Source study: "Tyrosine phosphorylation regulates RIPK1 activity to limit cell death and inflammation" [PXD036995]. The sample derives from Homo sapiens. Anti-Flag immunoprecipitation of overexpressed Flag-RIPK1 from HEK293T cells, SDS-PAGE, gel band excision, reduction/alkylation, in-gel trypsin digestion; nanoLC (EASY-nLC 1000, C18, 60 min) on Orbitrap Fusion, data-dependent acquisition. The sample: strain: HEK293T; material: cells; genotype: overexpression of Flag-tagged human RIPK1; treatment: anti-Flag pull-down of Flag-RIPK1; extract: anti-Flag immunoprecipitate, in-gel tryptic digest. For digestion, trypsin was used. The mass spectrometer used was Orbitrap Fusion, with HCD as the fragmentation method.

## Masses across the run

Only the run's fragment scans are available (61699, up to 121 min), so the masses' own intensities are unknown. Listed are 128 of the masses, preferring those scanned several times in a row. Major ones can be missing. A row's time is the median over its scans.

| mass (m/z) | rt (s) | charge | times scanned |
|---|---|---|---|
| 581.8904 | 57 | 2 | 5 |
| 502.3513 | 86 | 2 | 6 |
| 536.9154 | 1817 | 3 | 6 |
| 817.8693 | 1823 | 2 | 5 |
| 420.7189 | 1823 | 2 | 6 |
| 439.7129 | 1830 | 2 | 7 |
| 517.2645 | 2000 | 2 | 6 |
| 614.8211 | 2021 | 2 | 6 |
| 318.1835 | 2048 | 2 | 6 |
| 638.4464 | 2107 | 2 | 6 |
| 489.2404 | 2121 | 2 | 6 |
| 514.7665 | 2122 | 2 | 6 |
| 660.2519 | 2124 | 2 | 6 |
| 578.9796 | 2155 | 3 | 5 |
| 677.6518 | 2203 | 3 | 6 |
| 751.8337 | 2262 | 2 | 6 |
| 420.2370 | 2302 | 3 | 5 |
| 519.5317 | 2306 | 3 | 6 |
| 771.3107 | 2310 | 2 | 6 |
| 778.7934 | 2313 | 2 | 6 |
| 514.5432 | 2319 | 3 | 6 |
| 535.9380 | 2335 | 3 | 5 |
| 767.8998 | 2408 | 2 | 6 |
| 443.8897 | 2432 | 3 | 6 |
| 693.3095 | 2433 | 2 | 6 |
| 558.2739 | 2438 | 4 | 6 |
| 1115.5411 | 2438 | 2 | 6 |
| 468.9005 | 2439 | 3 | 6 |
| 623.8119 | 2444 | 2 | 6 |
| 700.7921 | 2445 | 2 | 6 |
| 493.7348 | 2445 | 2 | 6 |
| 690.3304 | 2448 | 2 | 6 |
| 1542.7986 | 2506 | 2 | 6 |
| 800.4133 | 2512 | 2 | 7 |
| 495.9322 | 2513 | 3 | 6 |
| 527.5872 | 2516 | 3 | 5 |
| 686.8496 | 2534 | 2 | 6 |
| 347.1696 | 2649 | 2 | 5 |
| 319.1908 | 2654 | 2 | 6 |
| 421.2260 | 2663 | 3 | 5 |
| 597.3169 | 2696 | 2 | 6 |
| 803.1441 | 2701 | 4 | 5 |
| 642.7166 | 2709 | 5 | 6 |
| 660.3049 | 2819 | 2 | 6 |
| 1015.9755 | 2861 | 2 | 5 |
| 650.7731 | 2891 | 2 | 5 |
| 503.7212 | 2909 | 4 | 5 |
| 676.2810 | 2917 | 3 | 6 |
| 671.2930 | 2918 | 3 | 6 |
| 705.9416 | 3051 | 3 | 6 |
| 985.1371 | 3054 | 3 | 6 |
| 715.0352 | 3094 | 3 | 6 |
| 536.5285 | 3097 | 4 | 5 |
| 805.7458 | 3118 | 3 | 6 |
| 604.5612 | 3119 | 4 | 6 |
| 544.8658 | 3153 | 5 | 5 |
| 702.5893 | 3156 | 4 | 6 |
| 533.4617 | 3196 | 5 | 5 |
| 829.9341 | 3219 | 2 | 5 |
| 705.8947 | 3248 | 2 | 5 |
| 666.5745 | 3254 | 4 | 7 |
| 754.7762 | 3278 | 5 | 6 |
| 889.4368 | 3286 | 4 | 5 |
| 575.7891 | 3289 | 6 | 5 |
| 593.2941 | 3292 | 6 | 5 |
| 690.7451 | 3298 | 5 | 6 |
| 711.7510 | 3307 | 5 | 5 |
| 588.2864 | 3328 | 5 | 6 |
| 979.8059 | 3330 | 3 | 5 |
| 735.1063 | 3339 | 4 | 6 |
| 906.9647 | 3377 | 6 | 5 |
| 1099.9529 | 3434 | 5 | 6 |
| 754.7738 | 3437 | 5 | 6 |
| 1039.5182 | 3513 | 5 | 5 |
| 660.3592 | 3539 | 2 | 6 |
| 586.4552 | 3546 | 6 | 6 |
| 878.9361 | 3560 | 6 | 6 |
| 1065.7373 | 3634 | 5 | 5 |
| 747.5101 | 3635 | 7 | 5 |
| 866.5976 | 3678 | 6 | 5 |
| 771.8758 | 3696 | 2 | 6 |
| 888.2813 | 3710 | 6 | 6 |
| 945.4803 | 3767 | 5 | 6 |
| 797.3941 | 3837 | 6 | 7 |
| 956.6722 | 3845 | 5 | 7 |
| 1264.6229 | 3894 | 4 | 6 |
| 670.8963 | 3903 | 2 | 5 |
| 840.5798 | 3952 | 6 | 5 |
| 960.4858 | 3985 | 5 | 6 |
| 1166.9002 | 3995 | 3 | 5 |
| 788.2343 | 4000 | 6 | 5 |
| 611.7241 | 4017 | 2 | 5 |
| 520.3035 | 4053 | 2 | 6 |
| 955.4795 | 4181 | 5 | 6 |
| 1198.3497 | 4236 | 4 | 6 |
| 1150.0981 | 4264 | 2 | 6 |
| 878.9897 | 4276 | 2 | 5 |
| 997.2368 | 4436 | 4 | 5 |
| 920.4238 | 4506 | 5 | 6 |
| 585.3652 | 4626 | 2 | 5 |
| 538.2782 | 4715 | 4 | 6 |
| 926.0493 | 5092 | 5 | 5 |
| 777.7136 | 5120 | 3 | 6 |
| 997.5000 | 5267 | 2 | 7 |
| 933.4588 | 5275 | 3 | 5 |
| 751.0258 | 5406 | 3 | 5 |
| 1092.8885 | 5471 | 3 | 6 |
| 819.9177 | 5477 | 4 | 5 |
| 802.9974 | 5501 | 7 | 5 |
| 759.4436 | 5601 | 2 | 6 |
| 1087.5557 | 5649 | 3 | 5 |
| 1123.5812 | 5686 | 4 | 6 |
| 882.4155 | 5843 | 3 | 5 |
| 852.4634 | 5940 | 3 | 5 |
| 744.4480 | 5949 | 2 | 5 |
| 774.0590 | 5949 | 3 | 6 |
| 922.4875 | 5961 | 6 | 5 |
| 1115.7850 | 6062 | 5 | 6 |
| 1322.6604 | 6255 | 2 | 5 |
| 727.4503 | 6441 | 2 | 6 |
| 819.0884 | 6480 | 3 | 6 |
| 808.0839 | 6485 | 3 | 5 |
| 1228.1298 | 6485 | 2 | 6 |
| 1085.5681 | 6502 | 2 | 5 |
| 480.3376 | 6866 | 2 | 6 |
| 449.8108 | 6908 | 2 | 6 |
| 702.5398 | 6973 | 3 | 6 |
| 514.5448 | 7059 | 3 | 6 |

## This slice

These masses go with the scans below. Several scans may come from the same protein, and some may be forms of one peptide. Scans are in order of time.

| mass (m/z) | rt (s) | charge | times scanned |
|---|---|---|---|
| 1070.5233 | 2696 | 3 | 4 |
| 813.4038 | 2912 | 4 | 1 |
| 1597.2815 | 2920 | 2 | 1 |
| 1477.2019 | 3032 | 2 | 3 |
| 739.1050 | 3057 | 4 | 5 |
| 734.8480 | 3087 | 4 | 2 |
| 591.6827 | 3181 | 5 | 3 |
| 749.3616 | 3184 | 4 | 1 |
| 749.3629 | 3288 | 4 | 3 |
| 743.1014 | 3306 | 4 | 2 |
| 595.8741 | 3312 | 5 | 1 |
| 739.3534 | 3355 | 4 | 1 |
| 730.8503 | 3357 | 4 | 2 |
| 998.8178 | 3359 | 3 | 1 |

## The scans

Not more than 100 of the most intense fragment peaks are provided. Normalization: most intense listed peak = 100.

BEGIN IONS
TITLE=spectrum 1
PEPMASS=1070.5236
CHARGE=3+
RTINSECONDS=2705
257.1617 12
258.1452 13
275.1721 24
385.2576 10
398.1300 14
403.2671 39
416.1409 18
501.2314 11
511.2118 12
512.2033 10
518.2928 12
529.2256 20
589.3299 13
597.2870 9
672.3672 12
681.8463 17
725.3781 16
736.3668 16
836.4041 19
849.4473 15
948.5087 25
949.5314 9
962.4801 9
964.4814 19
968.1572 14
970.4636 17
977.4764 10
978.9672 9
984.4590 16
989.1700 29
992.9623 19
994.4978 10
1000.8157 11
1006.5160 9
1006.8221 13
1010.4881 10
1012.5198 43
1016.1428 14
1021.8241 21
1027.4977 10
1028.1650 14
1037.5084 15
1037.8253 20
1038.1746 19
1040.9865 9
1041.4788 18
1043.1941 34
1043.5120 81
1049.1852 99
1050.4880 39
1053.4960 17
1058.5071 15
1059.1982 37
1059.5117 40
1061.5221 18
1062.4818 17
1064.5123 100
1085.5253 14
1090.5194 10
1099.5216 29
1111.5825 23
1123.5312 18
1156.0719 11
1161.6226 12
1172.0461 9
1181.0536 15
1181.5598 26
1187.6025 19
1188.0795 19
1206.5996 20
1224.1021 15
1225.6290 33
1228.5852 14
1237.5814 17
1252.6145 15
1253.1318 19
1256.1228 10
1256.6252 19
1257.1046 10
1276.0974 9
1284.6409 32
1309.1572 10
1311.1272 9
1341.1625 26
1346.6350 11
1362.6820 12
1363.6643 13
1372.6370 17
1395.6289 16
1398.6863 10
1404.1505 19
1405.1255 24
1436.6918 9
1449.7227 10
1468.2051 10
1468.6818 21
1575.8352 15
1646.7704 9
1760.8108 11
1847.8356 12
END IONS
Candidate: EDGNILGHKLEYNYNSHNVYIM[Oxidation]ADKQK
Confidence in the match: confident, 99%
From: Green fluorescent protein (GFP, P42212, Aequorea victoria)
Annotated peaks: 1064.5123 (prec-H2O 3+), 1049.1852 (prec-CH4SO 3+), 1012.5198 (y8), 403.2671 (y3), 1225.6290 (y10), 1284.6409 (y21 2+), 1099.5216 (b19 2+), 1181.5598 (b20 2+ M+1), 1341.1625 (y22 2+), 275.1721 (y2), 1111.5825 (y9), 529.2256 (b5), 1206.5996 (b11), 836.4041 (b8), 1404.1505 (b24 2+), 1256.6252 (y20 2+ M+1), 992.9623 (b17 2+), 964.4814 (b9), 1041.4788 (b18-NH3 2+), 416.1409 (b4), 1123.5312 (y18 2+), 1237.5814 (b21 2+), 681.8463 (y11 2+), 984.4590 (b17-NH3 2+), 736.3668 (y6), 1395.6289 (b24-NH3 2+), 1181.0536 (b20 2+), 1252.6145 (y21-CH4SO 2+), 849.4473 (y7), 398.1300 (b4-H2O), 1228.5852 (b21-H2O 2+), 258.1452 (y2-NH3), 589.3299 (y5), 511.2118 (b5-H2O), 672.3672 (y6-CH4SO), 1847.8356 (b16), 1362.6820 (y11), 1161.6226 (y10-CH4SO), 257.1617 (y2-H2O), 518.2928 (y4), 1760.8108 (b15), 501.2314 (a5), 1346.6350 (b23 2+), 1256.1228 (y20 2+), 1090.5194 (b19-H2O 2+), 1309.1572 (y22-CH4SO 2+), 1027.4977 (y26 3+), 512.2033 (b5-NH3), 1468.2051 (b25 2+), 994.4978 (y8-H2O), 1449.7227 (y12), 385.2576 (y3-H2O), 1276.0974 (y21-NH3 2+), 1040.9865 (b18-H2O 2+), 1311.1272 (b22 2+), 1646.7704 (b14), 1172.0461 (b20-H2O 2+)

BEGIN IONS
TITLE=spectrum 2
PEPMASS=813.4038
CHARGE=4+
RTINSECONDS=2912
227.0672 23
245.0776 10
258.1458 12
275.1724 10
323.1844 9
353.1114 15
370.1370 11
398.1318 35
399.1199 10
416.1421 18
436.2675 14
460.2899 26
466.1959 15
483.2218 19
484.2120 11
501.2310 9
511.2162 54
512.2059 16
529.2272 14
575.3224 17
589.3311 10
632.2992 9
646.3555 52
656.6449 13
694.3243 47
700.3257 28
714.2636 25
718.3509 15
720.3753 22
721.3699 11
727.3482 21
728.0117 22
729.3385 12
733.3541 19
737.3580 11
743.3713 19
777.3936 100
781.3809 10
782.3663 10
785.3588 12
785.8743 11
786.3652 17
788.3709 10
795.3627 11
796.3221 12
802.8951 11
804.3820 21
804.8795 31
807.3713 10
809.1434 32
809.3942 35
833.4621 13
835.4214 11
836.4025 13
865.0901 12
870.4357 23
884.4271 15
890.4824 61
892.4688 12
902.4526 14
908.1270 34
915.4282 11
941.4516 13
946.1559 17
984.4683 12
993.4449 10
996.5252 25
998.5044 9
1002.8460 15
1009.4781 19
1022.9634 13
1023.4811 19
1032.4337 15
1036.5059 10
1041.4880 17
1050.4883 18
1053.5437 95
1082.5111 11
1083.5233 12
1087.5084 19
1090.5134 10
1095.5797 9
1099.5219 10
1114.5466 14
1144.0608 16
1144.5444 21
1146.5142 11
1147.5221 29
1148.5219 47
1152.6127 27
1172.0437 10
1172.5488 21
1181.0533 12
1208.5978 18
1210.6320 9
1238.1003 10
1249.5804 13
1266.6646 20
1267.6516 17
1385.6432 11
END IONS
Relative to scan 1, this peptide measures about 41.04 Da heavier. Recurring here: scan 1's b4, b5, b8, b19 2+, b20 2+ and y2. Shifted by that mass: scan 1's y6 to 777.3936, y7 to 890.4824, y8 to 1053.5437, y9 to 1152.6127, y10 to 1266.6646.
Candidate: EDGNILGHKLEYNYNSHNVYIMADK[Carbamidomethyl]QK
Confidence in the match: leaning, 75%
From: Green fluorescent protein (GFP, P42212, Aequorea victoria), if the peptide is right
Annotated peaks: 777.3936 (y6), 1053.5437 (y8), 890.4824 (y7), 511.2162 (b5-H2O), 646.3555 (y5), 809.3942 (prec-NH3 4+ M+1), 398.1318 (b4-H2O), 908.1270 (y22 3+), 809.1434 (prec-NH3 4+), 700.3257 (b18 3+), 1152.6127 (y9), 460.2899 (y3), 227.0672 (b2-H2O), 870.4357 (y21 3+), 1172.5488 (b20-NH3 2+), 1266.6646 (y10), 1087.5084 (y17 2+), 733.3541 (b19 3+), 416.1421 (b4), 575.3224 (y4), 1041.4880 (b18-NH3 2+), 512.2059 (b5-NH3), 1144.0608 (y18 2+), 1002.8460 (y25 3+), 884.4271 (y14 2+), 529.2272 (b5), 436.2675 (internal LGHK), 836.4025 (b8), 941.4516 (y15 2+), 1181.0533 (b20 2+), 258.1458 (y2-NH3), 802.8951 (y13 2+), 915.4282 (b16-H2O 2+), 737.3580 (y12-NH3 2+), 245.0776 (b2), 1099.5219 (b19 2+), 399.1199 (b4-NH3), 275.1724 (y2), 1036.5059 (y8-NH3), 1172.0437 (b20-H2O 2+), 1090.5134 (b19-H2O 2+), 323.1844 (internal GHK), 501.2310 (a5)

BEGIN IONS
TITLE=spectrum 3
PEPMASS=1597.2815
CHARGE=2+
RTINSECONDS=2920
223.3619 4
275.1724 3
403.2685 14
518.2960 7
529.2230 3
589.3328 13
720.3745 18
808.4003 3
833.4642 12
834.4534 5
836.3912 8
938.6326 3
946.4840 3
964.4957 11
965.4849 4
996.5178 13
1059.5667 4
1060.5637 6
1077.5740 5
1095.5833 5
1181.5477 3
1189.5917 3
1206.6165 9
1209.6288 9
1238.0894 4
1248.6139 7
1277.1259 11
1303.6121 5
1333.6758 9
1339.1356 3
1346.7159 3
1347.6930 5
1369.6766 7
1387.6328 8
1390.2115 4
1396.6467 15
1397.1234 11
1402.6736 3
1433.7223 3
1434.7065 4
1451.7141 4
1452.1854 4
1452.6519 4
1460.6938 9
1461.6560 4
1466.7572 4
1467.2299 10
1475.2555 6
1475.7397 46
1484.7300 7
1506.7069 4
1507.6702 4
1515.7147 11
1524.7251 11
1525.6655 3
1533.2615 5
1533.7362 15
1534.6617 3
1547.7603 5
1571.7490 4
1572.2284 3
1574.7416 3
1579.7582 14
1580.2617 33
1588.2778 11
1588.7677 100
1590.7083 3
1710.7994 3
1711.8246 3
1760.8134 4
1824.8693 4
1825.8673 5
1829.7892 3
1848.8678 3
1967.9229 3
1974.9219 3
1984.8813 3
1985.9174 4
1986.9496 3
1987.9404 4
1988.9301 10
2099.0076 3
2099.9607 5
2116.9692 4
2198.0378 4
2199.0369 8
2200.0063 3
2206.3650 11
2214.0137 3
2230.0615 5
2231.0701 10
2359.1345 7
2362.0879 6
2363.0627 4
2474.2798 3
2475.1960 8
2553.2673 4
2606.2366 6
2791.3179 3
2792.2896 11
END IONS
Relative to scan 1, this peptide measures about 16.00 Da lighter. Shared peaks include that scan's b8, b9, b11, b15, y2, y3, y4 and y5. Shifted by that mass: scan 1's y6 to 720.3745, y7 to 833.4642, y8 to 996.5178, y9 to 1095.5833, y10 to 1209.6288.
Candidate: EDGNILGHKLEYNYNSHNVYIMADKQK
Confidence in the match: confident, 99%
From: Green fluorescent protein (GFP, P42212, Aequorea victoria)
Annotated peaks: 1588.7677 (prec-NH3 2+), 720.3745 (y6), 403.2685 (y3), 589.3328 (y5), 996.5178 (y8), 833.4642 (y7), 1515.7147 (b26-NH3 2+), 1588.2778 (prec-H2O 2+), 964.4957 (b9), 2231.0701 (y18 M+1), 1206.6165 (b11), 1209.6288 (y10), 836.3912 (b8), 2199.0369 (b19 M+1), 1387.6328 (b24-NH3 2+), 1369.6766 (b12), 518.2960 (y4), 1475.2555 (y25 2+), 2230.0615 (y18), 1077.5740 (b10), 1825.8673 (y15 M+1), 1547.7603 (y13), 2099.9607 (y17-NH3), 1095.5833 (y9), 1059.5667 (b10-H2O), 1987.9404 (y16), 2116.9692 (y17), 2198.0378 (b19), 1824.8693 (y15), 1760.8134 (b15), 529.2230 (b5), 1984.8813 (b17), 808.4003 (a8), 946.4840 (b9-H2O), 2791.3179 (b24), 1433.7223 (y12), 1967.9229 (b17-NH3), 1710.7994 (y14), 1189.5917 (b11-NH3), 275.1724 (y2)

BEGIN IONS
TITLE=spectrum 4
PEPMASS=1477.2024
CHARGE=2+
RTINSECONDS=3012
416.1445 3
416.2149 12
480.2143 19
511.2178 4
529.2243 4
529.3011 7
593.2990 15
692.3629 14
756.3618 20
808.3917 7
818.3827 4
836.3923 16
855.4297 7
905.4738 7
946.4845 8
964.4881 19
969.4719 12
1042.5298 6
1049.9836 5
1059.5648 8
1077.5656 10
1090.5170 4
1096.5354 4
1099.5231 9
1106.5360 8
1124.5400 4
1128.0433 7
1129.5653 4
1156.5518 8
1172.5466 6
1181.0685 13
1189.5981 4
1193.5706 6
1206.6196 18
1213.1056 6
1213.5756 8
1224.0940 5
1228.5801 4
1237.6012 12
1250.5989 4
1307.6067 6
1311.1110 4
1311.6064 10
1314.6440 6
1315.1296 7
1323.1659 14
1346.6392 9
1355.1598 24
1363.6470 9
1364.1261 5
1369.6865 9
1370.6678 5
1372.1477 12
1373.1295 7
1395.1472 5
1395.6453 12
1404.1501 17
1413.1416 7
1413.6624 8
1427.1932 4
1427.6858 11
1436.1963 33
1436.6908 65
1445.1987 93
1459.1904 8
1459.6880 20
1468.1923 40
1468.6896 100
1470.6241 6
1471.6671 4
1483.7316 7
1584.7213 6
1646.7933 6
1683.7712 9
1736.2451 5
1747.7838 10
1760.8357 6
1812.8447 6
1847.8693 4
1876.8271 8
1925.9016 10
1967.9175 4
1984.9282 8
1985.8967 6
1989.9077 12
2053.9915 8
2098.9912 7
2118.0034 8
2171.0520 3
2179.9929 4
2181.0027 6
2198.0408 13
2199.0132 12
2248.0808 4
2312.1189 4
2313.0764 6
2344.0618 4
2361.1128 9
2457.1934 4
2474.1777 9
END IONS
Relative to scan 1, the neutral mass is about 256.16 Da lighter. The peaks in common include that scan's b15, b16, b19 2+, b20 2+, b21 2+, b22 2+, b23 2+ and b24 2+. Moved by the same mass: scan 1's y6 to 480.2143 (y4 here), y7 to 593.2990 (y5 here), y8 to 756.3618 (y6 here), y9 to 855.4297 (y7 here), y10 to 969.4719 (y8 here).
Candidate: EDGNILGHKLEYNYNSHNVYIM[Oxidation]ADK
Confidence in the match: confident, 98%
From: Green fluorescent protein (GFP, P42212, Aequorea victoria)
Annotated peaks: 1468.6896 (prec-NH3 2+), 1445.1987 (prec-CH4SO 2+), 1468.1923 (prec-H2O 2+), 1355.1598 (y23 2+), 756.3618 (y6), 480.2143 (y4), 964.4881 (b9), 1206.6196 (b11), 1404.1501 (b24 2+), 836.3923 (b8), 593.2990 (y5), 692.3629 (y6-CH4SO), 1323.1659 (y23-CH4SO 2+), 2198.0408 (b19), 1181.0685 (b20 2+), 1395.6453 (b24-NH3 2+), 1989.9077 (y16), 969.4719 (y8), 416.2149 (y4-CH4SO), 1237.6012 (b21 2+), 1077.5656 (b10), 1311.6064 (b22 2+ M+1), 1747.7838 (y14), 1099.5231 (b19 2+), 2361.1128 (b20), 1346.6392 (b23 2+), 2474.1777 (b21), 1369.6865 (b12), 2118.0034 (y17), 1876.8271 (y15), 1059.5648 (b10-H2O), 1106.5360 (y9), 1156.5518 (y19 2+), 1984.9282 (b17), 946.4845 (b9-H2O), 1128.0433 (y18 2+), 1483.7316 (b13), 855.4297 (y7), 905.4738 (y8-CH4SO), 2098.9912 (b18), 529.3011 (y5-CH4SO), 1193.5706 (y10), 1584.7213 (y13), 1213.1056 (y20 2+), 1646.7933 (b14), 2181.0027 (b19-NH3), 1760.8357 (b15), 1172.5466 (b20-NH3 2+), 1307.6067 (y11), 1395.1472 (b24-H2O 2+), 1049.9836 (b18 2+), 1311.1110 (b22 2+), 1967.9175 (b17-NH3), 2457.1934 (b21-NH3), 1129.5653 (y10-CH4SO), 511.2178 (b5-H2O), 2312.1189 (y19), 2248.0808 (y19-CH4SO), 529.2243 (b5), 1228.5801 (b21-H2O 2+), 2179.9929 (b19-H2O), 2344.0618 (b20-NH3), 1090.5170 (b19-H2O 2+), 818.3827 (b8-H2O), 1847.8693 (b16), 1189.5981 (b11-NH3), 416.1445 (b4)

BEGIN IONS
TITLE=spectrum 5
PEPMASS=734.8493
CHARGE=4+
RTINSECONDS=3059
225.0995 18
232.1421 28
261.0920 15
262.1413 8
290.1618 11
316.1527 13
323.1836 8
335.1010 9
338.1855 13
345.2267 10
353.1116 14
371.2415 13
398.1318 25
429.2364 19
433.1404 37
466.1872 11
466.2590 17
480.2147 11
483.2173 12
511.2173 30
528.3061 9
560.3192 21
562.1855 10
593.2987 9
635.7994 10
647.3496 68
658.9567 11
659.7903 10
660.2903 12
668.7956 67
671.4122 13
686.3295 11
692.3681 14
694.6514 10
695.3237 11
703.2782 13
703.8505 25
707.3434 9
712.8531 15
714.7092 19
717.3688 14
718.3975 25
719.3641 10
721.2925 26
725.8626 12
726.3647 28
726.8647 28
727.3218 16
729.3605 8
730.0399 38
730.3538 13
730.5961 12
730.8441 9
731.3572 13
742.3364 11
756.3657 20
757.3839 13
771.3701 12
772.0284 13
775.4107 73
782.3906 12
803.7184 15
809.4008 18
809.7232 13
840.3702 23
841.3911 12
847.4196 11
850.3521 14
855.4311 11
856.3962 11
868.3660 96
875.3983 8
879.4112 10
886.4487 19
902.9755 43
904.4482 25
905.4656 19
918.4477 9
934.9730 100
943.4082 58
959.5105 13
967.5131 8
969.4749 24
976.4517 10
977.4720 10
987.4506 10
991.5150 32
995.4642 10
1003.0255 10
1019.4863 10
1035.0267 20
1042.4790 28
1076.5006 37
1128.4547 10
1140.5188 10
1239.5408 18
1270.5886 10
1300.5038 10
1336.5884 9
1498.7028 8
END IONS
Candidate: none found

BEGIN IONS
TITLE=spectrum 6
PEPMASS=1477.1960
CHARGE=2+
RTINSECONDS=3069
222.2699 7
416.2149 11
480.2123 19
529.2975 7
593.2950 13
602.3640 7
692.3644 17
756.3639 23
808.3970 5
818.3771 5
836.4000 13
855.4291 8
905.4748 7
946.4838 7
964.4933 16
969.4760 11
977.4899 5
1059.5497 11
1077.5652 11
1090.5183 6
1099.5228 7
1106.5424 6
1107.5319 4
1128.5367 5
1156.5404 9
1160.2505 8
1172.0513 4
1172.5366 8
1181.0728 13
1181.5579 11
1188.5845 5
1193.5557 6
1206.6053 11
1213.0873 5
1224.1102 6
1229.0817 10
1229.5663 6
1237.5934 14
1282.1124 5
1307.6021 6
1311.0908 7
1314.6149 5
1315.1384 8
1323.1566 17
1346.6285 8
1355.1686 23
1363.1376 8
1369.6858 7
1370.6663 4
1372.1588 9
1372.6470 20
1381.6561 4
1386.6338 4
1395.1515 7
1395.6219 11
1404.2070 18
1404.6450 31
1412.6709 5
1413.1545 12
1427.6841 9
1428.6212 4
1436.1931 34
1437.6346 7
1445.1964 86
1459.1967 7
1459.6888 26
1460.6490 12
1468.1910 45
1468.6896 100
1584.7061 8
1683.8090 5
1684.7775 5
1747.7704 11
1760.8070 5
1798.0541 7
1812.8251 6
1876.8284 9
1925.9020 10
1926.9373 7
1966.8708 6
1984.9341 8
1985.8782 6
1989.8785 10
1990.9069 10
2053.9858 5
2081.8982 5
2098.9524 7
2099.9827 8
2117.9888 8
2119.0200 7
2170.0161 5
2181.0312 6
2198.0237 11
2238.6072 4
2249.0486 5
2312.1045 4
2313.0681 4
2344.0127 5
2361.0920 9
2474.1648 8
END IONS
Same precursor as scan 4. The peaks in common include that scan's y14, y15, y16, y17, y19, y19 2+, y20 2+ and y23 2+.
Candidate: EDGNILGHKLEYNYNSHNVYIM[Oxidation]ADK
Confidence in the match: confident, 99%
From: Green fluorescent protein (GFP, P42212, Aequorea victoria)
Annotated peaks: 1468.6896 (prec-NH3 2+), 1445.1964 (prec-CH4SO 2+), 1468.1910 (prec-H2O 2+), 1355.1686 (y23 2+), 756.3639 (y6), 480.2123 (y4), 1323.1566 (y23-CH4SO 2+), 692.3644 (y6-CH4SO), 964.4933 (b9), 1237.5934 (b21 2+), 593.2950 (y5), 836.4000 (b8), 969.4760 (y8), 1077.5652 (b10), 1206.6053 (b11), 1747.7704 (y14), 1059.5497 (b10-H2O), 416.2149 (y4-CH4SO), 2198.0237 (b19), 1395.6219 (b24-NH3 2+), 1925.9020 (y16-CH4SO), 1989.8785 (y16), 1229.0817 (b21-NH3 2+), 1156.5404 (y19 2+), 1876.8284 (y15), 2361.0920 (b20), 1346.6285 (b23 2+), 1172.5366 (b20-NH3 2+), 2474.1648 (b21), 1584.7061 (y13), 855.4291 (y7), 1984.9341 (b17), 2117.9888 (y17), 2099.9827 (y17-H2O), 1099.5228 (b19 2+), 529.2975 (y5-CH4SO), 1311.0908 (b22 2+), 1395.1515 (b24-H2O 2+), 2098.9524 (b18), 1369.6858 (b12), 905.4748 (y8-CH4SO), 946.4838 (b9-H2O), 1106.5424 (y9), 1193.5557 (y10), 1307.6021 (y11), 1090.5183 (b19-H2O 2+), 2181.0312 (b19-NH3), 1966.8708 (b17-H2O), 1812.8251 (y15-CH4SO), 1213.0873 (y20 2+), 818.3771 (b8-H2O), 1188.5845 (b11-H2O), 1760.8070 (b15), 2053.9858 (y17-CH4SO), 2081.8982 (b18-NH3), 1412.6709 (y24 2+), 808.3970 (a8), 1172.0513 (b20-H2O 2+), 2312.1045 (y19)

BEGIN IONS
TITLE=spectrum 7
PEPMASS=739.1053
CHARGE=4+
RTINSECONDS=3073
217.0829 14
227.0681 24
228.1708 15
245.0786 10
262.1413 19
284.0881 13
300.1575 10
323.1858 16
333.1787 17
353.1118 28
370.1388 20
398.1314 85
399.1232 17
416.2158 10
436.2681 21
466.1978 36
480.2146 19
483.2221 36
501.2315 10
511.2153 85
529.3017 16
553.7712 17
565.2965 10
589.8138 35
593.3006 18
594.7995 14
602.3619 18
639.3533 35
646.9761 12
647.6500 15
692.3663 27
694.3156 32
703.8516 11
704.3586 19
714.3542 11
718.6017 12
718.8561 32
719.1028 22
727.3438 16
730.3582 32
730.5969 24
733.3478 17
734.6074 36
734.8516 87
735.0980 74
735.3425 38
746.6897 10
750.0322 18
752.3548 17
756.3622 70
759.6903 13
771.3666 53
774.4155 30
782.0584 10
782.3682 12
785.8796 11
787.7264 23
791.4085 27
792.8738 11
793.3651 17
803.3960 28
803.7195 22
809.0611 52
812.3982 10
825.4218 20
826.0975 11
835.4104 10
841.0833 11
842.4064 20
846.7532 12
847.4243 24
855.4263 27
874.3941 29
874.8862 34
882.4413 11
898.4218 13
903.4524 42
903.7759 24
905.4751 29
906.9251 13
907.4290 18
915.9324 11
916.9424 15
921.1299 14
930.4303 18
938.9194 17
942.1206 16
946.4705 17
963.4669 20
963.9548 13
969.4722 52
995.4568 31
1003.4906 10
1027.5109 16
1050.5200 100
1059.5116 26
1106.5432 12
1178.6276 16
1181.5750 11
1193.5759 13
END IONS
Same neutral mass as scan 4, in a different charge state. The peaks in common include that scan's y4, y5, y6, y7, y8, y9 and y10.
Candidate: EDGNILGHKLEYNYNSHNVYIM[Oxidation]ADK
Confidence in the match: confident, 99%
From: Green fluorescent protein (GFP, P42212, Aequorea victoria)
Annotated peaks: 734.8516 (prec-NH3 4+), 398.1314 (b4-H2O), 511.2153 (b5-H2O), 735.0980 (prec-NH3 4+ M+1), 756.3622 (y6), 771.3666 (y19 3+), 969.4722 (y8), 809.0611 (y20 3+), 735.3425 (prec-NH3 4+ M+2), 734.6074 (prec-H2O 4+), 995.4568 (y16 2+), 874.3941 (y14 2+), 905.4751 (y8-CH4SO), 692.3663 (y6-CH4SO), 855.4263 (y7), 1059.5116 (y17 2+), 903.7759 (y23 3+), 227.0681 (b2-H2O), 436.2681 (internal LGHK), 262.1413 (y2), 480.2146 (y4), 593.3006 (y5), 733.3478 (b19 3+), 553.7712 (y9 2+), 946.4705 (b9-H2O), 333.1787 (y3), 752.3548 (y18 3+), 938.9194 (y15 2+), 323.1858 (internal GHK), 529.3017 (y5-CH4SO), 942.1206 (y24 3+), 1027.5109 (y17-CH4SO 2+), 217.0829 (a2), 594.7995 (b11-H2O 2+), 1193.5759 (y10), 284.0881 (b3-H2O), 846.7532 (y21 3+), 1106.5432 (y9), 792.8738 (y13 2+), 915.9324 (b16-NH3 2+), 416.2158 (y4-CH4SO), 245.0786 (b2)
Probable second peptide in the scan: AEVKFEGDTLVNR (2+), giving 300.1575 (b3), 602.3619 (y5), 774.4155 (y7), 903.4524 (y8), 1050.5200 (y9), 1178.6276 (y10)

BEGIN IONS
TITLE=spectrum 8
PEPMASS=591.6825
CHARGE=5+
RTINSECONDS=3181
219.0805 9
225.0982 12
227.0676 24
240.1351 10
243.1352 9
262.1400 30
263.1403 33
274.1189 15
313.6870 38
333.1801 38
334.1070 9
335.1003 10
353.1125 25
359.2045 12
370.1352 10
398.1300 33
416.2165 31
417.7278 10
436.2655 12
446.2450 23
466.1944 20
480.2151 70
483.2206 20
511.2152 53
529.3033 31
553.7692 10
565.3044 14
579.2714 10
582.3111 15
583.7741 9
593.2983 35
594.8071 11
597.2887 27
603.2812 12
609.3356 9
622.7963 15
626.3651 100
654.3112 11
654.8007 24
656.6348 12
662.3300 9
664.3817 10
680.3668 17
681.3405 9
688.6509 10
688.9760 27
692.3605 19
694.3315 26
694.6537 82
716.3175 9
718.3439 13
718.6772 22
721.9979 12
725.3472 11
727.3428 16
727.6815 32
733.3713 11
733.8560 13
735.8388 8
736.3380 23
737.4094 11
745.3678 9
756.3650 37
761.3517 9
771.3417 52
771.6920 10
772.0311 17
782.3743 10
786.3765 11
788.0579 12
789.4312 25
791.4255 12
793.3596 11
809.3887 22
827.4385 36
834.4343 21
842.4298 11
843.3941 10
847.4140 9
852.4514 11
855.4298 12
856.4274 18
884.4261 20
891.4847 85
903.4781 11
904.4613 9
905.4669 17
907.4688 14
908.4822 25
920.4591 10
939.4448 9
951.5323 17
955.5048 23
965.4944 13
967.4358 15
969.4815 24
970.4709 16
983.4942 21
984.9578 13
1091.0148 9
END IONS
Candidate: EDGNILGHKLEYN[Deamidated]YNSHNVYIM[Oxidation]ADK
Confidence in the match: tentative, 45%
Not ruled out: EDGNILGHKLEYNYN[Deamidated]SHNVYIM[Oxidation]ADK (tentative, 45%)
Localization is not certain.
From: Green fluorescent protein (GFP, P42212, Aequorea victoria)
Annotated peaks (first sequence): 480.2151 (y4), 511.2152 (b5-H2O), 333.1801 (y3), 756.3650 (y6), 593.2983 (y5), 398.1300 (b4-H2O), 416.2165 (y4-CH4SO), 529.3033 (y5-CH4SO), 262.1400 (y2), 597.2887 (y10 2+), 969.4815 (y8), 227.0676 (b2-H2O), 809.3887 (y20 3+), 692.3605 (y6-CH4SO), 772.0311 (y19 3+ M+1), 733.8560 (b13-H2O 2+), 984.9578 (b17-NH3 2+), 436.2655 (internal LGHK), 855.4298 (y7), 654.3112 (y11 2+), 793.3596 (y13 2+), 594.8071 (b11-H2O 2+), 553.7692 (y9 2+), 771.6920 (y19 3+), 761.3517 (y13-CH4SO 2+), 334.1070 (internal M[Oxidation]AD), 1091.0148 (b19-H2O 2+), 735.8388 (y12 2+)

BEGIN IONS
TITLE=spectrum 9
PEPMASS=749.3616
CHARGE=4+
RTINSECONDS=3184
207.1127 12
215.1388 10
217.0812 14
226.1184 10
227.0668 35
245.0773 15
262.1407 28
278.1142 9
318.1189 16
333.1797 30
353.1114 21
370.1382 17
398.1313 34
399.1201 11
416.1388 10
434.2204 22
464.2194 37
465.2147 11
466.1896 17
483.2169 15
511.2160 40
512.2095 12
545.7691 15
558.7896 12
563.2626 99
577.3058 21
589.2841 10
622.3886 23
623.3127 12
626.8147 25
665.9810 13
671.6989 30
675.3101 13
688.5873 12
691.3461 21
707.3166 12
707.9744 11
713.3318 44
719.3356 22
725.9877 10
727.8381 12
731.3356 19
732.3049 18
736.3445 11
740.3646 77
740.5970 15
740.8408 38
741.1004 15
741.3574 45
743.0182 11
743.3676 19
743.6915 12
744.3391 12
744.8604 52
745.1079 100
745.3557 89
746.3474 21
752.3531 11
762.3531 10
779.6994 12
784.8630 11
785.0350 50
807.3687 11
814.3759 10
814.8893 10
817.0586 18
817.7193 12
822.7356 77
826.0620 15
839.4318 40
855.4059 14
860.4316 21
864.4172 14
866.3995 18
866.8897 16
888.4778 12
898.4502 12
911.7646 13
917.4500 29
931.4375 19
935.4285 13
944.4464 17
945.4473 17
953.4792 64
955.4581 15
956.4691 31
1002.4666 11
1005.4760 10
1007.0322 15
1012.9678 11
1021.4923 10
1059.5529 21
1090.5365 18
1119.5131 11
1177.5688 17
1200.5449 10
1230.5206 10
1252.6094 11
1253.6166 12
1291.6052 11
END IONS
Candidate: EDGNILGHK[Carbamidomethyl]LEYNYNSHNVYIMADK
Confidence in the match: doubtful, 35%
Not ruled out: EDGNILGH[Carbamidomethyl]KLEYNYNSHNVYIMADK (doubtful, 30%); EDGNILGHKLE[Carbamidomethyl]YNYNSHNVYIMADK (doubtful, 10%)
Localization is not certain.
From: Green fluorescent protein (GFP, P42212, Aequorea victoria), if the peptide is right
Annotated peaks (first sequence): 745.1079 (prec-NH3 4+), 745.3557 (prec-NH3 4+ M+1), 740.3646 (y6), 822.7356 (y20 3+), 953.4792 (y8), 744.8604 (prec-H2O 4+), 785.0350 (y19 3+), 839.4318 (y7), 511.2160 (b5-H2O), 464.2194 (y4), 227.0668 (b2-H2O), 398.1313 (b4-H2O), 333.1797 (y3), 917.4500 (y23 3+), 262.1407 (y2), 719.3356 (b18 3+), 577.3058 (y5), 860.4316 (y21 3+), 866.3995 (y14 2+), 1090.5365 (y9), 944.4464 (b16-NH3 2+), 1177.5688 (y10), 245.0773 (b2), 545.7691 (y9 2+), 217.0812 (a2), 911.7646 (b23 3+), 623.3127 (b11-H2O 2+), 727.8381 (y12 2+), 898.4502 (y22 3+), 558.7896 (b10-H2O 2+), 1119.5131 (b19-NH3 2+), 1291.6052 (y11), 1012.9678 (b17-NH3 2+), 752.3531 (b19 3+), 784.8630 (y13 2+), 399.1201 (b4-NH3), 589.2841 (y10 2+), 1021.4923 (b9), 1200.5449 (b20-H2O 2+), 762.3531 (b13-NH3 2+), 416.1388 (b4), 278.1142 (internal YN)

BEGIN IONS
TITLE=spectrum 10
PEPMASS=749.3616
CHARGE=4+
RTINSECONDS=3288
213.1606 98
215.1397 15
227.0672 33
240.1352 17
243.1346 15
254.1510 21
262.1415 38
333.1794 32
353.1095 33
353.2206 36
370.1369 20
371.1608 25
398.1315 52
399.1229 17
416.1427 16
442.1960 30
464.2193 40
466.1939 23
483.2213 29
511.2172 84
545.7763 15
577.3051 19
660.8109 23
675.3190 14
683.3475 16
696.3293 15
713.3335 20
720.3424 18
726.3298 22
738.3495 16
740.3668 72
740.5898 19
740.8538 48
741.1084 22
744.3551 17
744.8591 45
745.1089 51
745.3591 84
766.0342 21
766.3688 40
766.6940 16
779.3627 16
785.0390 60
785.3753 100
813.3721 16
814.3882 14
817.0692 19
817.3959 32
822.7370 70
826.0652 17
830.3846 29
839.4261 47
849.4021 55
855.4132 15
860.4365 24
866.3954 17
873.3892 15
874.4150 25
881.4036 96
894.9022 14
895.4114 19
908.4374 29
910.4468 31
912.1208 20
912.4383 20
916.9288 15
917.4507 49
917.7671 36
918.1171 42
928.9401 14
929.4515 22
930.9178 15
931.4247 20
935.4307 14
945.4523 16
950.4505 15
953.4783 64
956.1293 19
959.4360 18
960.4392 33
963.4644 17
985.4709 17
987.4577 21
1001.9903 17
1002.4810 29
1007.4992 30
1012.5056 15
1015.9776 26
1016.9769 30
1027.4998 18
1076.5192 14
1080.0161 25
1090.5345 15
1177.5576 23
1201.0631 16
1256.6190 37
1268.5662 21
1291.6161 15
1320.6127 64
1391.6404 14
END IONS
Compared with scan 7, this peptide measures about 41.03 Da heavier. The peaks in common include scan 7's y2 and y3. Shifted by that mass, divided by the ion's charge: that scan's y17 2+ to 1080.0161, y18 3+ to 766.0342, y19 3+ to 785.0390, y20 3+ to 822.7370, y21 3+ to 860.4365.
Candidate: EDGNILGHK[Carbamidomethyl]LEYNYNSHNVYIMADK
Confidence in the match: tentative, 55%
Not ruled out: EDGNILGH[Carbamidomethyl]KLEYNYNSHNVYIMADK (doubtful, 15%)
Localization is not certain.
From: Green fluorescent protein (GFP, P42212, Aequorea victoria), if the peptide is right
Annotated peaks (first sequence): 785.3753 (y19 3+ M+1), 511.2172 (b5-H2O), 745.3591 (prec-NH3 4+ M+1), 740.3668 (y6), 822.7370 (y20 3+), 953.4783 (y8), 785.0390 (y19 3+), 398.1315 (b4-H2O), 745.1089 (prec-NH3 4+), 917.4507 (y23 3+), 839.4261 (y7), 744.8591 (prec-H2O 4+), 464.2193 (y4), 766.3688 (y18 3+ M+1), 262.1415 (y2), 227.0672 (b2-H2O), 333.1794 (y3), 1080.0161 (y17 2+), 860.4365 (y21 3+), 1177.5576 (y10), 766.0342 (y18 3+), 987.4577 (y16 2+), 931.4247 (y15 2+ M+1), 577.3051 (y5), 720.3424 (y17 3+), 866.3954 (y14 2+), 416.1427 (b4), 1201.0631 (b20-NH3 2+), 1090.5345 (y9), 930.9178 (y15 2+), 1291.6161 (y11), 545.7763 (y9 2+)

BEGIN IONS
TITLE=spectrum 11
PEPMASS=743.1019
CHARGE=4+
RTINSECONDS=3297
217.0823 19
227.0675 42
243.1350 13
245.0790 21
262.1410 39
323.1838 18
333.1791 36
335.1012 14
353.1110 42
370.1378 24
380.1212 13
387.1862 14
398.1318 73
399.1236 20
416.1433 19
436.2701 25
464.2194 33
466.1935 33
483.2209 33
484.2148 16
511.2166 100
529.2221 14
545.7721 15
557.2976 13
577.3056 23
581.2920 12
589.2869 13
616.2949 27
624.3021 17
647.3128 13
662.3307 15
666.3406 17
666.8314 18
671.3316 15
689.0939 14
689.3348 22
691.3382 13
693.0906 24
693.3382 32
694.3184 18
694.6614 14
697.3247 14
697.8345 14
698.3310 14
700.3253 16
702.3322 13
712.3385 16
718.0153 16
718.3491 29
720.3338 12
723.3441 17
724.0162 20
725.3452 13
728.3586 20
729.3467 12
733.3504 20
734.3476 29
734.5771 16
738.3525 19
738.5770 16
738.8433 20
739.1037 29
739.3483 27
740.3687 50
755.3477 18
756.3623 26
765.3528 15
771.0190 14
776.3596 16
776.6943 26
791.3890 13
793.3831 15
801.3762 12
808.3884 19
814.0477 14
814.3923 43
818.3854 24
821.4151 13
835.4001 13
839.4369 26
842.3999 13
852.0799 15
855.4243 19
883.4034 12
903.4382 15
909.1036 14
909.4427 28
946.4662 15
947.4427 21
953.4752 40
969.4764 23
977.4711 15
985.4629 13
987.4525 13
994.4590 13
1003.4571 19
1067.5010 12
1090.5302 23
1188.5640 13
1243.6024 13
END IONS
Candidate: unassigned

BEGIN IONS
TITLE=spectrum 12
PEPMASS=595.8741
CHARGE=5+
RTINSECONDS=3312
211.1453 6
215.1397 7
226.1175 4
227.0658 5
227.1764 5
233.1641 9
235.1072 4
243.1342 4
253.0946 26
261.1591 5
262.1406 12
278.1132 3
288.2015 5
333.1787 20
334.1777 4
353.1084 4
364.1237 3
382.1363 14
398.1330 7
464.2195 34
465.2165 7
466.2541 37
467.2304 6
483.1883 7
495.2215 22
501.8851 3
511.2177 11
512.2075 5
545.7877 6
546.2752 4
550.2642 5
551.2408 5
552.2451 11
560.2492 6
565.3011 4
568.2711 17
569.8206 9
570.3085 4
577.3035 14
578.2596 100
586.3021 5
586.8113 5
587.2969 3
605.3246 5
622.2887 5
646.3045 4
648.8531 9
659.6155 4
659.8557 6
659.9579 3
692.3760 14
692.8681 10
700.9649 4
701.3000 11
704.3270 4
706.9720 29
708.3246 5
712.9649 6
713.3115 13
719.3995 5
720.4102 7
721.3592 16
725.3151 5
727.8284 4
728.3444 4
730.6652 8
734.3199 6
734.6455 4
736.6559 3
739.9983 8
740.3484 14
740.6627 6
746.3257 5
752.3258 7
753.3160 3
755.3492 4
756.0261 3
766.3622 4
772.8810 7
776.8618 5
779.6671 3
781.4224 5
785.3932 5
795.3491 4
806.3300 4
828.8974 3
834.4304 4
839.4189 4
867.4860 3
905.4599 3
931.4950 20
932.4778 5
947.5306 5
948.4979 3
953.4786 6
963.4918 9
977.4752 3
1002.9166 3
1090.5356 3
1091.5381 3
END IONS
Candidate: EDGNILGHKLEYNYNSHNVYIMADK with a calcium ion in place of two protons (+37.947 Da) (unlocalised)
Confidence in the match: tentative, 40%
From: Green fluorescent protein (GFP, P42212, Aequorea victoria), if the peptide is right
Annotated peaks: 464.2195 (y4), 333.1787 (y3), 577.3035 (y5), 262.1406 (y2), 752.3258 (b13-H2O 2+), 712.9649 (b18 3+), 953.4786 (y8), 704.3270 (b12 2+), 646.3045 (y11 2+), 1091.5381 (y9 M+1), 1090.5356 (y9), 1002.9166 (b17-H2O 2+)

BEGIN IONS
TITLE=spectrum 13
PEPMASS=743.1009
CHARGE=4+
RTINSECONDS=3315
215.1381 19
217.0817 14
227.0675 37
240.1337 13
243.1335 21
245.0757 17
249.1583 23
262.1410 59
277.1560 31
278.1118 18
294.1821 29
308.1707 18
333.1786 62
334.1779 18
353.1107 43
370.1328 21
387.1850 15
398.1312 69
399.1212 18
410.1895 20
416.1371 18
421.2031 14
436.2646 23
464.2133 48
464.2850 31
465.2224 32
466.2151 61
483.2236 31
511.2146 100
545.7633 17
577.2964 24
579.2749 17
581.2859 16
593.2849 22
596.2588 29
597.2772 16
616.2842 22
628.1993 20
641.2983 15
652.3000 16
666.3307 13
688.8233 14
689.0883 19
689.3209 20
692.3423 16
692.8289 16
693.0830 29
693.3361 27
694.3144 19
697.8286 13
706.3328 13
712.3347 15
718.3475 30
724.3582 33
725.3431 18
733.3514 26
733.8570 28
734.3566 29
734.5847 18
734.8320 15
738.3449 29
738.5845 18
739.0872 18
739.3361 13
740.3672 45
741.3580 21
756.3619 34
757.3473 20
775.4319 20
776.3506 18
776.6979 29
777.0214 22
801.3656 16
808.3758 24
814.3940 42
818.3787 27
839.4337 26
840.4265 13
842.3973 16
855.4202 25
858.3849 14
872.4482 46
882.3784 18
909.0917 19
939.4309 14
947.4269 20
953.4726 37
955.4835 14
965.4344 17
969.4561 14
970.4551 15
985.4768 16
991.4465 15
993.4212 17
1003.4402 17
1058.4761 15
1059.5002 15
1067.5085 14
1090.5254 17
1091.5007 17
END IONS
Candidate: not identified

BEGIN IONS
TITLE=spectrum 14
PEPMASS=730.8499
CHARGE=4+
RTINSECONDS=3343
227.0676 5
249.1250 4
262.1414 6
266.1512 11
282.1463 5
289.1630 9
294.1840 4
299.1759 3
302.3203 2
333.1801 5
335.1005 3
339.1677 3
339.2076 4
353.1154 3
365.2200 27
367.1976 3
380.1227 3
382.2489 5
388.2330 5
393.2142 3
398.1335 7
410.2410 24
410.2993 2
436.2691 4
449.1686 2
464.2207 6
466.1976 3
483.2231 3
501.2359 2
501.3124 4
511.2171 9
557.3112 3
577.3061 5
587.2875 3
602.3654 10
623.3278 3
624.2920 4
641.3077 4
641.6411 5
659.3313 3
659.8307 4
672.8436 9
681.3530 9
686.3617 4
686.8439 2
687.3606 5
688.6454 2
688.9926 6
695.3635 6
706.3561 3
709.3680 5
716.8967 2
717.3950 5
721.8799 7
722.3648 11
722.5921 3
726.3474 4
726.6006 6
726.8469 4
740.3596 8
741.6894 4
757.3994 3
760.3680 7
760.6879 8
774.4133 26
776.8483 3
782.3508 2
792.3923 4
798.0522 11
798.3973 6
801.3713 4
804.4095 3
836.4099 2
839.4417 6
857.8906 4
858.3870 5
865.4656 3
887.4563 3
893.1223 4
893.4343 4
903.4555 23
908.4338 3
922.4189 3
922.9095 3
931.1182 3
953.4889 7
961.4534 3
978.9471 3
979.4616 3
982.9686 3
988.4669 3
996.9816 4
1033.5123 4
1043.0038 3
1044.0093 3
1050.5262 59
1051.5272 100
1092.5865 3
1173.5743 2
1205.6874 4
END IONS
Candidate: EDGNILGHKLEYN[Ammonia-loss]YNSHNVYIMADK
Confidence in the match: doubtful, 35%
Not ruled out: EDGNILGHKLEYNYN[Ammonia-loss]SHNVYIMADK (doubtful, 35%)
Localization is not certain.
From: Green fluorescent protein (GFP, P42212, Aequorea victoria), if the peptide is right
Annotated peaks (first sequence): 798.0522 (y20 3+), 722.3648 (y6-H2O), 511.2171 (b5-H2O), 740.3596 (y6), 398.1335 (b4-H2O), 760.3680 (y19 3+), 953.4889 (y8), 726.6006 (prec-NH3 4+), 839.4417 (y7), 464.2207 (y4), 262.1414 (y2), 333.1801 (y3), 577.3061 (y5), 227.0676 (b2-H2O), 858.3870 (y14 2+ M+1), 726.8469 (prec-NH3 4+ M+1), 857.8906 (y14 2+), 726.3474 (prec-H2O 4+), 922.4189 (y15 2+), 931.1182 (y24 3+), 978.9471 (y16 2+), 1043.0038 (y17 2+), 836.4099 (b8)

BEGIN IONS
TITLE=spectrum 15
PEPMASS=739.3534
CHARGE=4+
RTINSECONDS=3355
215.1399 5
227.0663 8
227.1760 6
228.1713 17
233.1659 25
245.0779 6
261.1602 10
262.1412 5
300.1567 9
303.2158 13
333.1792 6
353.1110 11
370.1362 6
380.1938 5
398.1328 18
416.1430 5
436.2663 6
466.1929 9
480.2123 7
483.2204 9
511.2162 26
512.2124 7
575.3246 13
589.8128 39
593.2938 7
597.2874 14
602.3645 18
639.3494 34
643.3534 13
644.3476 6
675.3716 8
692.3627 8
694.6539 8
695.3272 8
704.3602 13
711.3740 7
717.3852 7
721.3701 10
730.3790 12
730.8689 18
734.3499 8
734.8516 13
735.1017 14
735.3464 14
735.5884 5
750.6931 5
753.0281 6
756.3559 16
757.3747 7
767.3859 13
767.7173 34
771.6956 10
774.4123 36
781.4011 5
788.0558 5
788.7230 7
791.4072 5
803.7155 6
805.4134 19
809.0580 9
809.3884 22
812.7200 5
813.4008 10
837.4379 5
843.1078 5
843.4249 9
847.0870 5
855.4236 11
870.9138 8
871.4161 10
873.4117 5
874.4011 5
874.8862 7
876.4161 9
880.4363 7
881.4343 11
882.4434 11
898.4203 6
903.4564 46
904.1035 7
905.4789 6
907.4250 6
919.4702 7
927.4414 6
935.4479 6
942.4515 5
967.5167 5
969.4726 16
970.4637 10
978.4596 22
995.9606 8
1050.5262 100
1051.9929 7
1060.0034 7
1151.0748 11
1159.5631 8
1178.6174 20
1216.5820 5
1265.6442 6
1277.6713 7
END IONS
Candidate: EDGNILGHKLEYNYN[Deamidated]SHNVYIM[Oxidation]ADK
Confidence in the match: tentative, 50%
Not ruled out: EDGNILGHKLEYN[Deamidated]YNSHNVYIM[Oxidation]ADK (doubtful, 35%); EDGNILGHKLEYNYNSHNVYIM[Oxidation]ADK as its M+1 isotope (doubtful, 10%)
From: Green fluorescent protein (GFP, P42212, Aequorea victoria)
Annotated peaks (first sequence): 511.2162 (b5-H2O), 809.3884 (y20 3+), 398.1328 (b4-H2O), 756.3559 (y6), 969.4726 (y8), 597.2874 (y10 2+), 735.3464 (prec-NH3 4+ M+1), 735.1017 (prec-NH3 4+), 734.8516 (prec-H2O 4+), 855.4236 (y7), 771.6956 (y19 3+), 227.0663 (b2-H2O), 995.9606 (y16 2+), 692.3627 (y6-CH4SO), 904.1035 (y23 3+), 593.2938 (y5), 480.2123 (y4), 874.8862 (y14 2+), 1060.0034 (y17 2+), 436.2663 (internal LGHK), 333.1792 (y3), 245.0779 (b2), 905.4789 (y8-CH4SO), 898.4203 (b23 3+), 942.4515 (y24 3+), 416.1430 (b4), 847.0870 (y21 3+), 262.1412 (y2)

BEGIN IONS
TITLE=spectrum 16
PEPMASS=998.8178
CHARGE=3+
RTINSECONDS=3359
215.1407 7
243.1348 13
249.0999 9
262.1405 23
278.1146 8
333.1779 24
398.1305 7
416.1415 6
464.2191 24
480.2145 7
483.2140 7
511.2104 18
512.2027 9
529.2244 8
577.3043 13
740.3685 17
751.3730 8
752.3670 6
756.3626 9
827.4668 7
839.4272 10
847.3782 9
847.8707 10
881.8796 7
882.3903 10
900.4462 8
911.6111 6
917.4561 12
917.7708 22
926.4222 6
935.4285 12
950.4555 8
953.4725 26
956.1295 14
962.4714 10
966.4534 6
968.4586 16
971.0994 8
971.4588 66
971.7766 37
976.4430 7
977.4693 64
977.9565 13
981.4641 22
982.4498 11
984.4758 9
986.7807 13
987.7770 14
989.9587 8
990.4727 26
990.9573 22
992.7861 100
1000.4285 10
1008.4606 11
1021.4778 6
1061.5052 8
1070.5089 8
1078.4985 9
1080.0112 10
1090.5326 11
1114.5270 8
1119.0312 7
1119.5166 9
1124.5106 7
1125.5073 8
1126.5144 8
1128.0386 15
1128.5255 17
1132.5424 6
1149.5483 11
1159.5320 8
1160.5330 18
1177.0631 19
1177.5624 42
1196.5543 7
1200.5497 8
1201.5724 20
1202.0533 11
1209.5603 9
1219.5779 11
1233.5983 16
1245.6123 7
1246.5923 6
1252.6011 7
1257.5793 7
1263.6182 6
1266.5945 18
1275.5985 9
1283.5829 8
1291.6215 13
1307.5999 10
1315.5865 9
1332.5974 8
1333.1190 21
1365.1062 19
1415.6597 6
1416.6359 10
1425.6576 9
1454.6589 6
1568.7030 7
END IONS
Against scan 7, this peptide measures about 41.04 Da heavier. Recurring here: that scan's y2 and y3. Moved by the same mass, divided by the ion's charge: that scan's y17 2+ to 1080.0112, y23 3+ to 917.4561.
Candidate: EDGNILGHK[Carbamidomethyl]LEYNYNSHNVYIMADK
Confidence in the match: tentative, 55%
Not ruled out: EDGNILGH[Carbamidomethyl]KLEYNYNSHNVYIMADK (doubtful, 10%); EDGNILGHKLE[Carbamidomethyl]YNYNSHNVYIMADK (doubtful, 10%)
Localization is not certain.
From: Green fluorescent protein (GFP, P42212, Aequorea victoria), if the peptide is right
Annotated peaks (first sequence): 992.7861 (prec-H2O 3+), 1177.5624 (y10), 953.4725 (y8), 464.2191 (y4), 333.1779 (y3), 262.1405 (y2), 1177.0631 (y19 2+), 1160.5330 (y10-NH3), 511.2104 (b5-H2O), 740.3685 (y6), 1233.5983 (y20 2+), 1128.0386 (b19 2+), 1291.6215 (y11), 577.3043 (y5), 917.4561 (y23 3+), 1090.5326 (y9), 839.4272 (y7), 1080.0112 (y17 2+), 1078.4985 (b18 2+), 1209.5603 (b20 2+), 512.2027 (b5-NH3), 1119.5166 (b19-NH3 2+), 1200.5497 (b20-H2O 2+), 529.2244 (b5), 1257.5793 (b21-NH3 2+), 1119.0312 (b19-H2O 2+), 1245.6123 (b11-H2O), 398.1305 (b4-H2O), 1568.7030 (y13), 1415.6597 (b24-H2O 2+), 1454.6589 (y12), 1263.6182 (b11), 416.1415 (b4), 1246.5923 (b11-NH3), 1021.4778 (b17 2+)

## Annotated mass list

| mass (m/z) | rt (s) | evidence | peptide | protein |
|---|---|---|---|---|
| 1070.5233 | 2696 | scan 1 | EDGNILGHKLEYNYNSHNVYIM[Oxidation]ADKQK | GFP |
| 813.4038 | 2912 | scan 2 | EDGNILGHKLEYNYNSHNVYIMADK[Carbamidomethyl]QK (uncertain) | GFP, if the peptide is right |
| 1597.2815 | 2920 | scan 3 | EDGNILGHKLEYNYNSHNVYIMADKQK | GFP |
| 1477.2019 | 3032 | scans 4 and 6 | EDGNILGHKLEYNYNSHNVYIM[Oxidation]ADK | GFP |
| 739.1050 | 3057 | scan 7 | EDGNILGHKLEYNYNSHNVYIM[Oxidation]ADK | GFP |
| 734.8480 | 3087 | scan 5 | not assigned | - |
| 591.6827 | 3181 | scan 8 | EDGNILGHKLEYN[Deamidated]YNSHNVYIM[Oxidation]ADK (site uncertain) | GFP |
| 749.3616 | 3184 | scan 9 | EDGNILGHK[Carbamidomethyl]LEYNYNSHNVYIMADK (only a guess) | GFP, if the peptide is right |
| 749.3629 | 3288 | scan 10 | EDGNILGHK[Carbamidomethyl]LEYNYNSHNVYIMADK (uncertain) | GFP, if the peptide is right |
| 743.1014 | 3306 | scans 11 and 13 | not assigned | - |
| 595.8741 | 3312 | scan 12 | EDGNILGHKLEYNYNSHNVYIMADK + a calcium ion in place of two protons (+37.947 Da) (site open) (only a guess) | GFP, if the peptide is right |
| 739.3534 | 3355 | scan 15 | EDGNILGHKLEYNYN[Deamidated]SHNVYIM[Oxidation]ADK (modification uncertain) | GFP |
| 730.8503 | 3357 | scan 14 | EDGNILGHKLEYN[Ammonia-loss]YNSHNVYIMADK (only a guess) | GFP, if the peptide is right |
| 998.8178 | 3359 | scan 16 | EDGNILGHK[Carbamidomethyl]LEYNYNSHNVYIMADK (uncertain) | GFP, if the peptide is right |

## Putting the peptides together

- Scans 1, 3, 4, 6, 7, 8 and 15: 2 peptides of Green fluorescent protein (GFP, P42212, Aequorea victoria). These scans cover residues 132-158 of its 238 residues. Scans 2, 9, 10, 12, 14 and 16 may belong here too.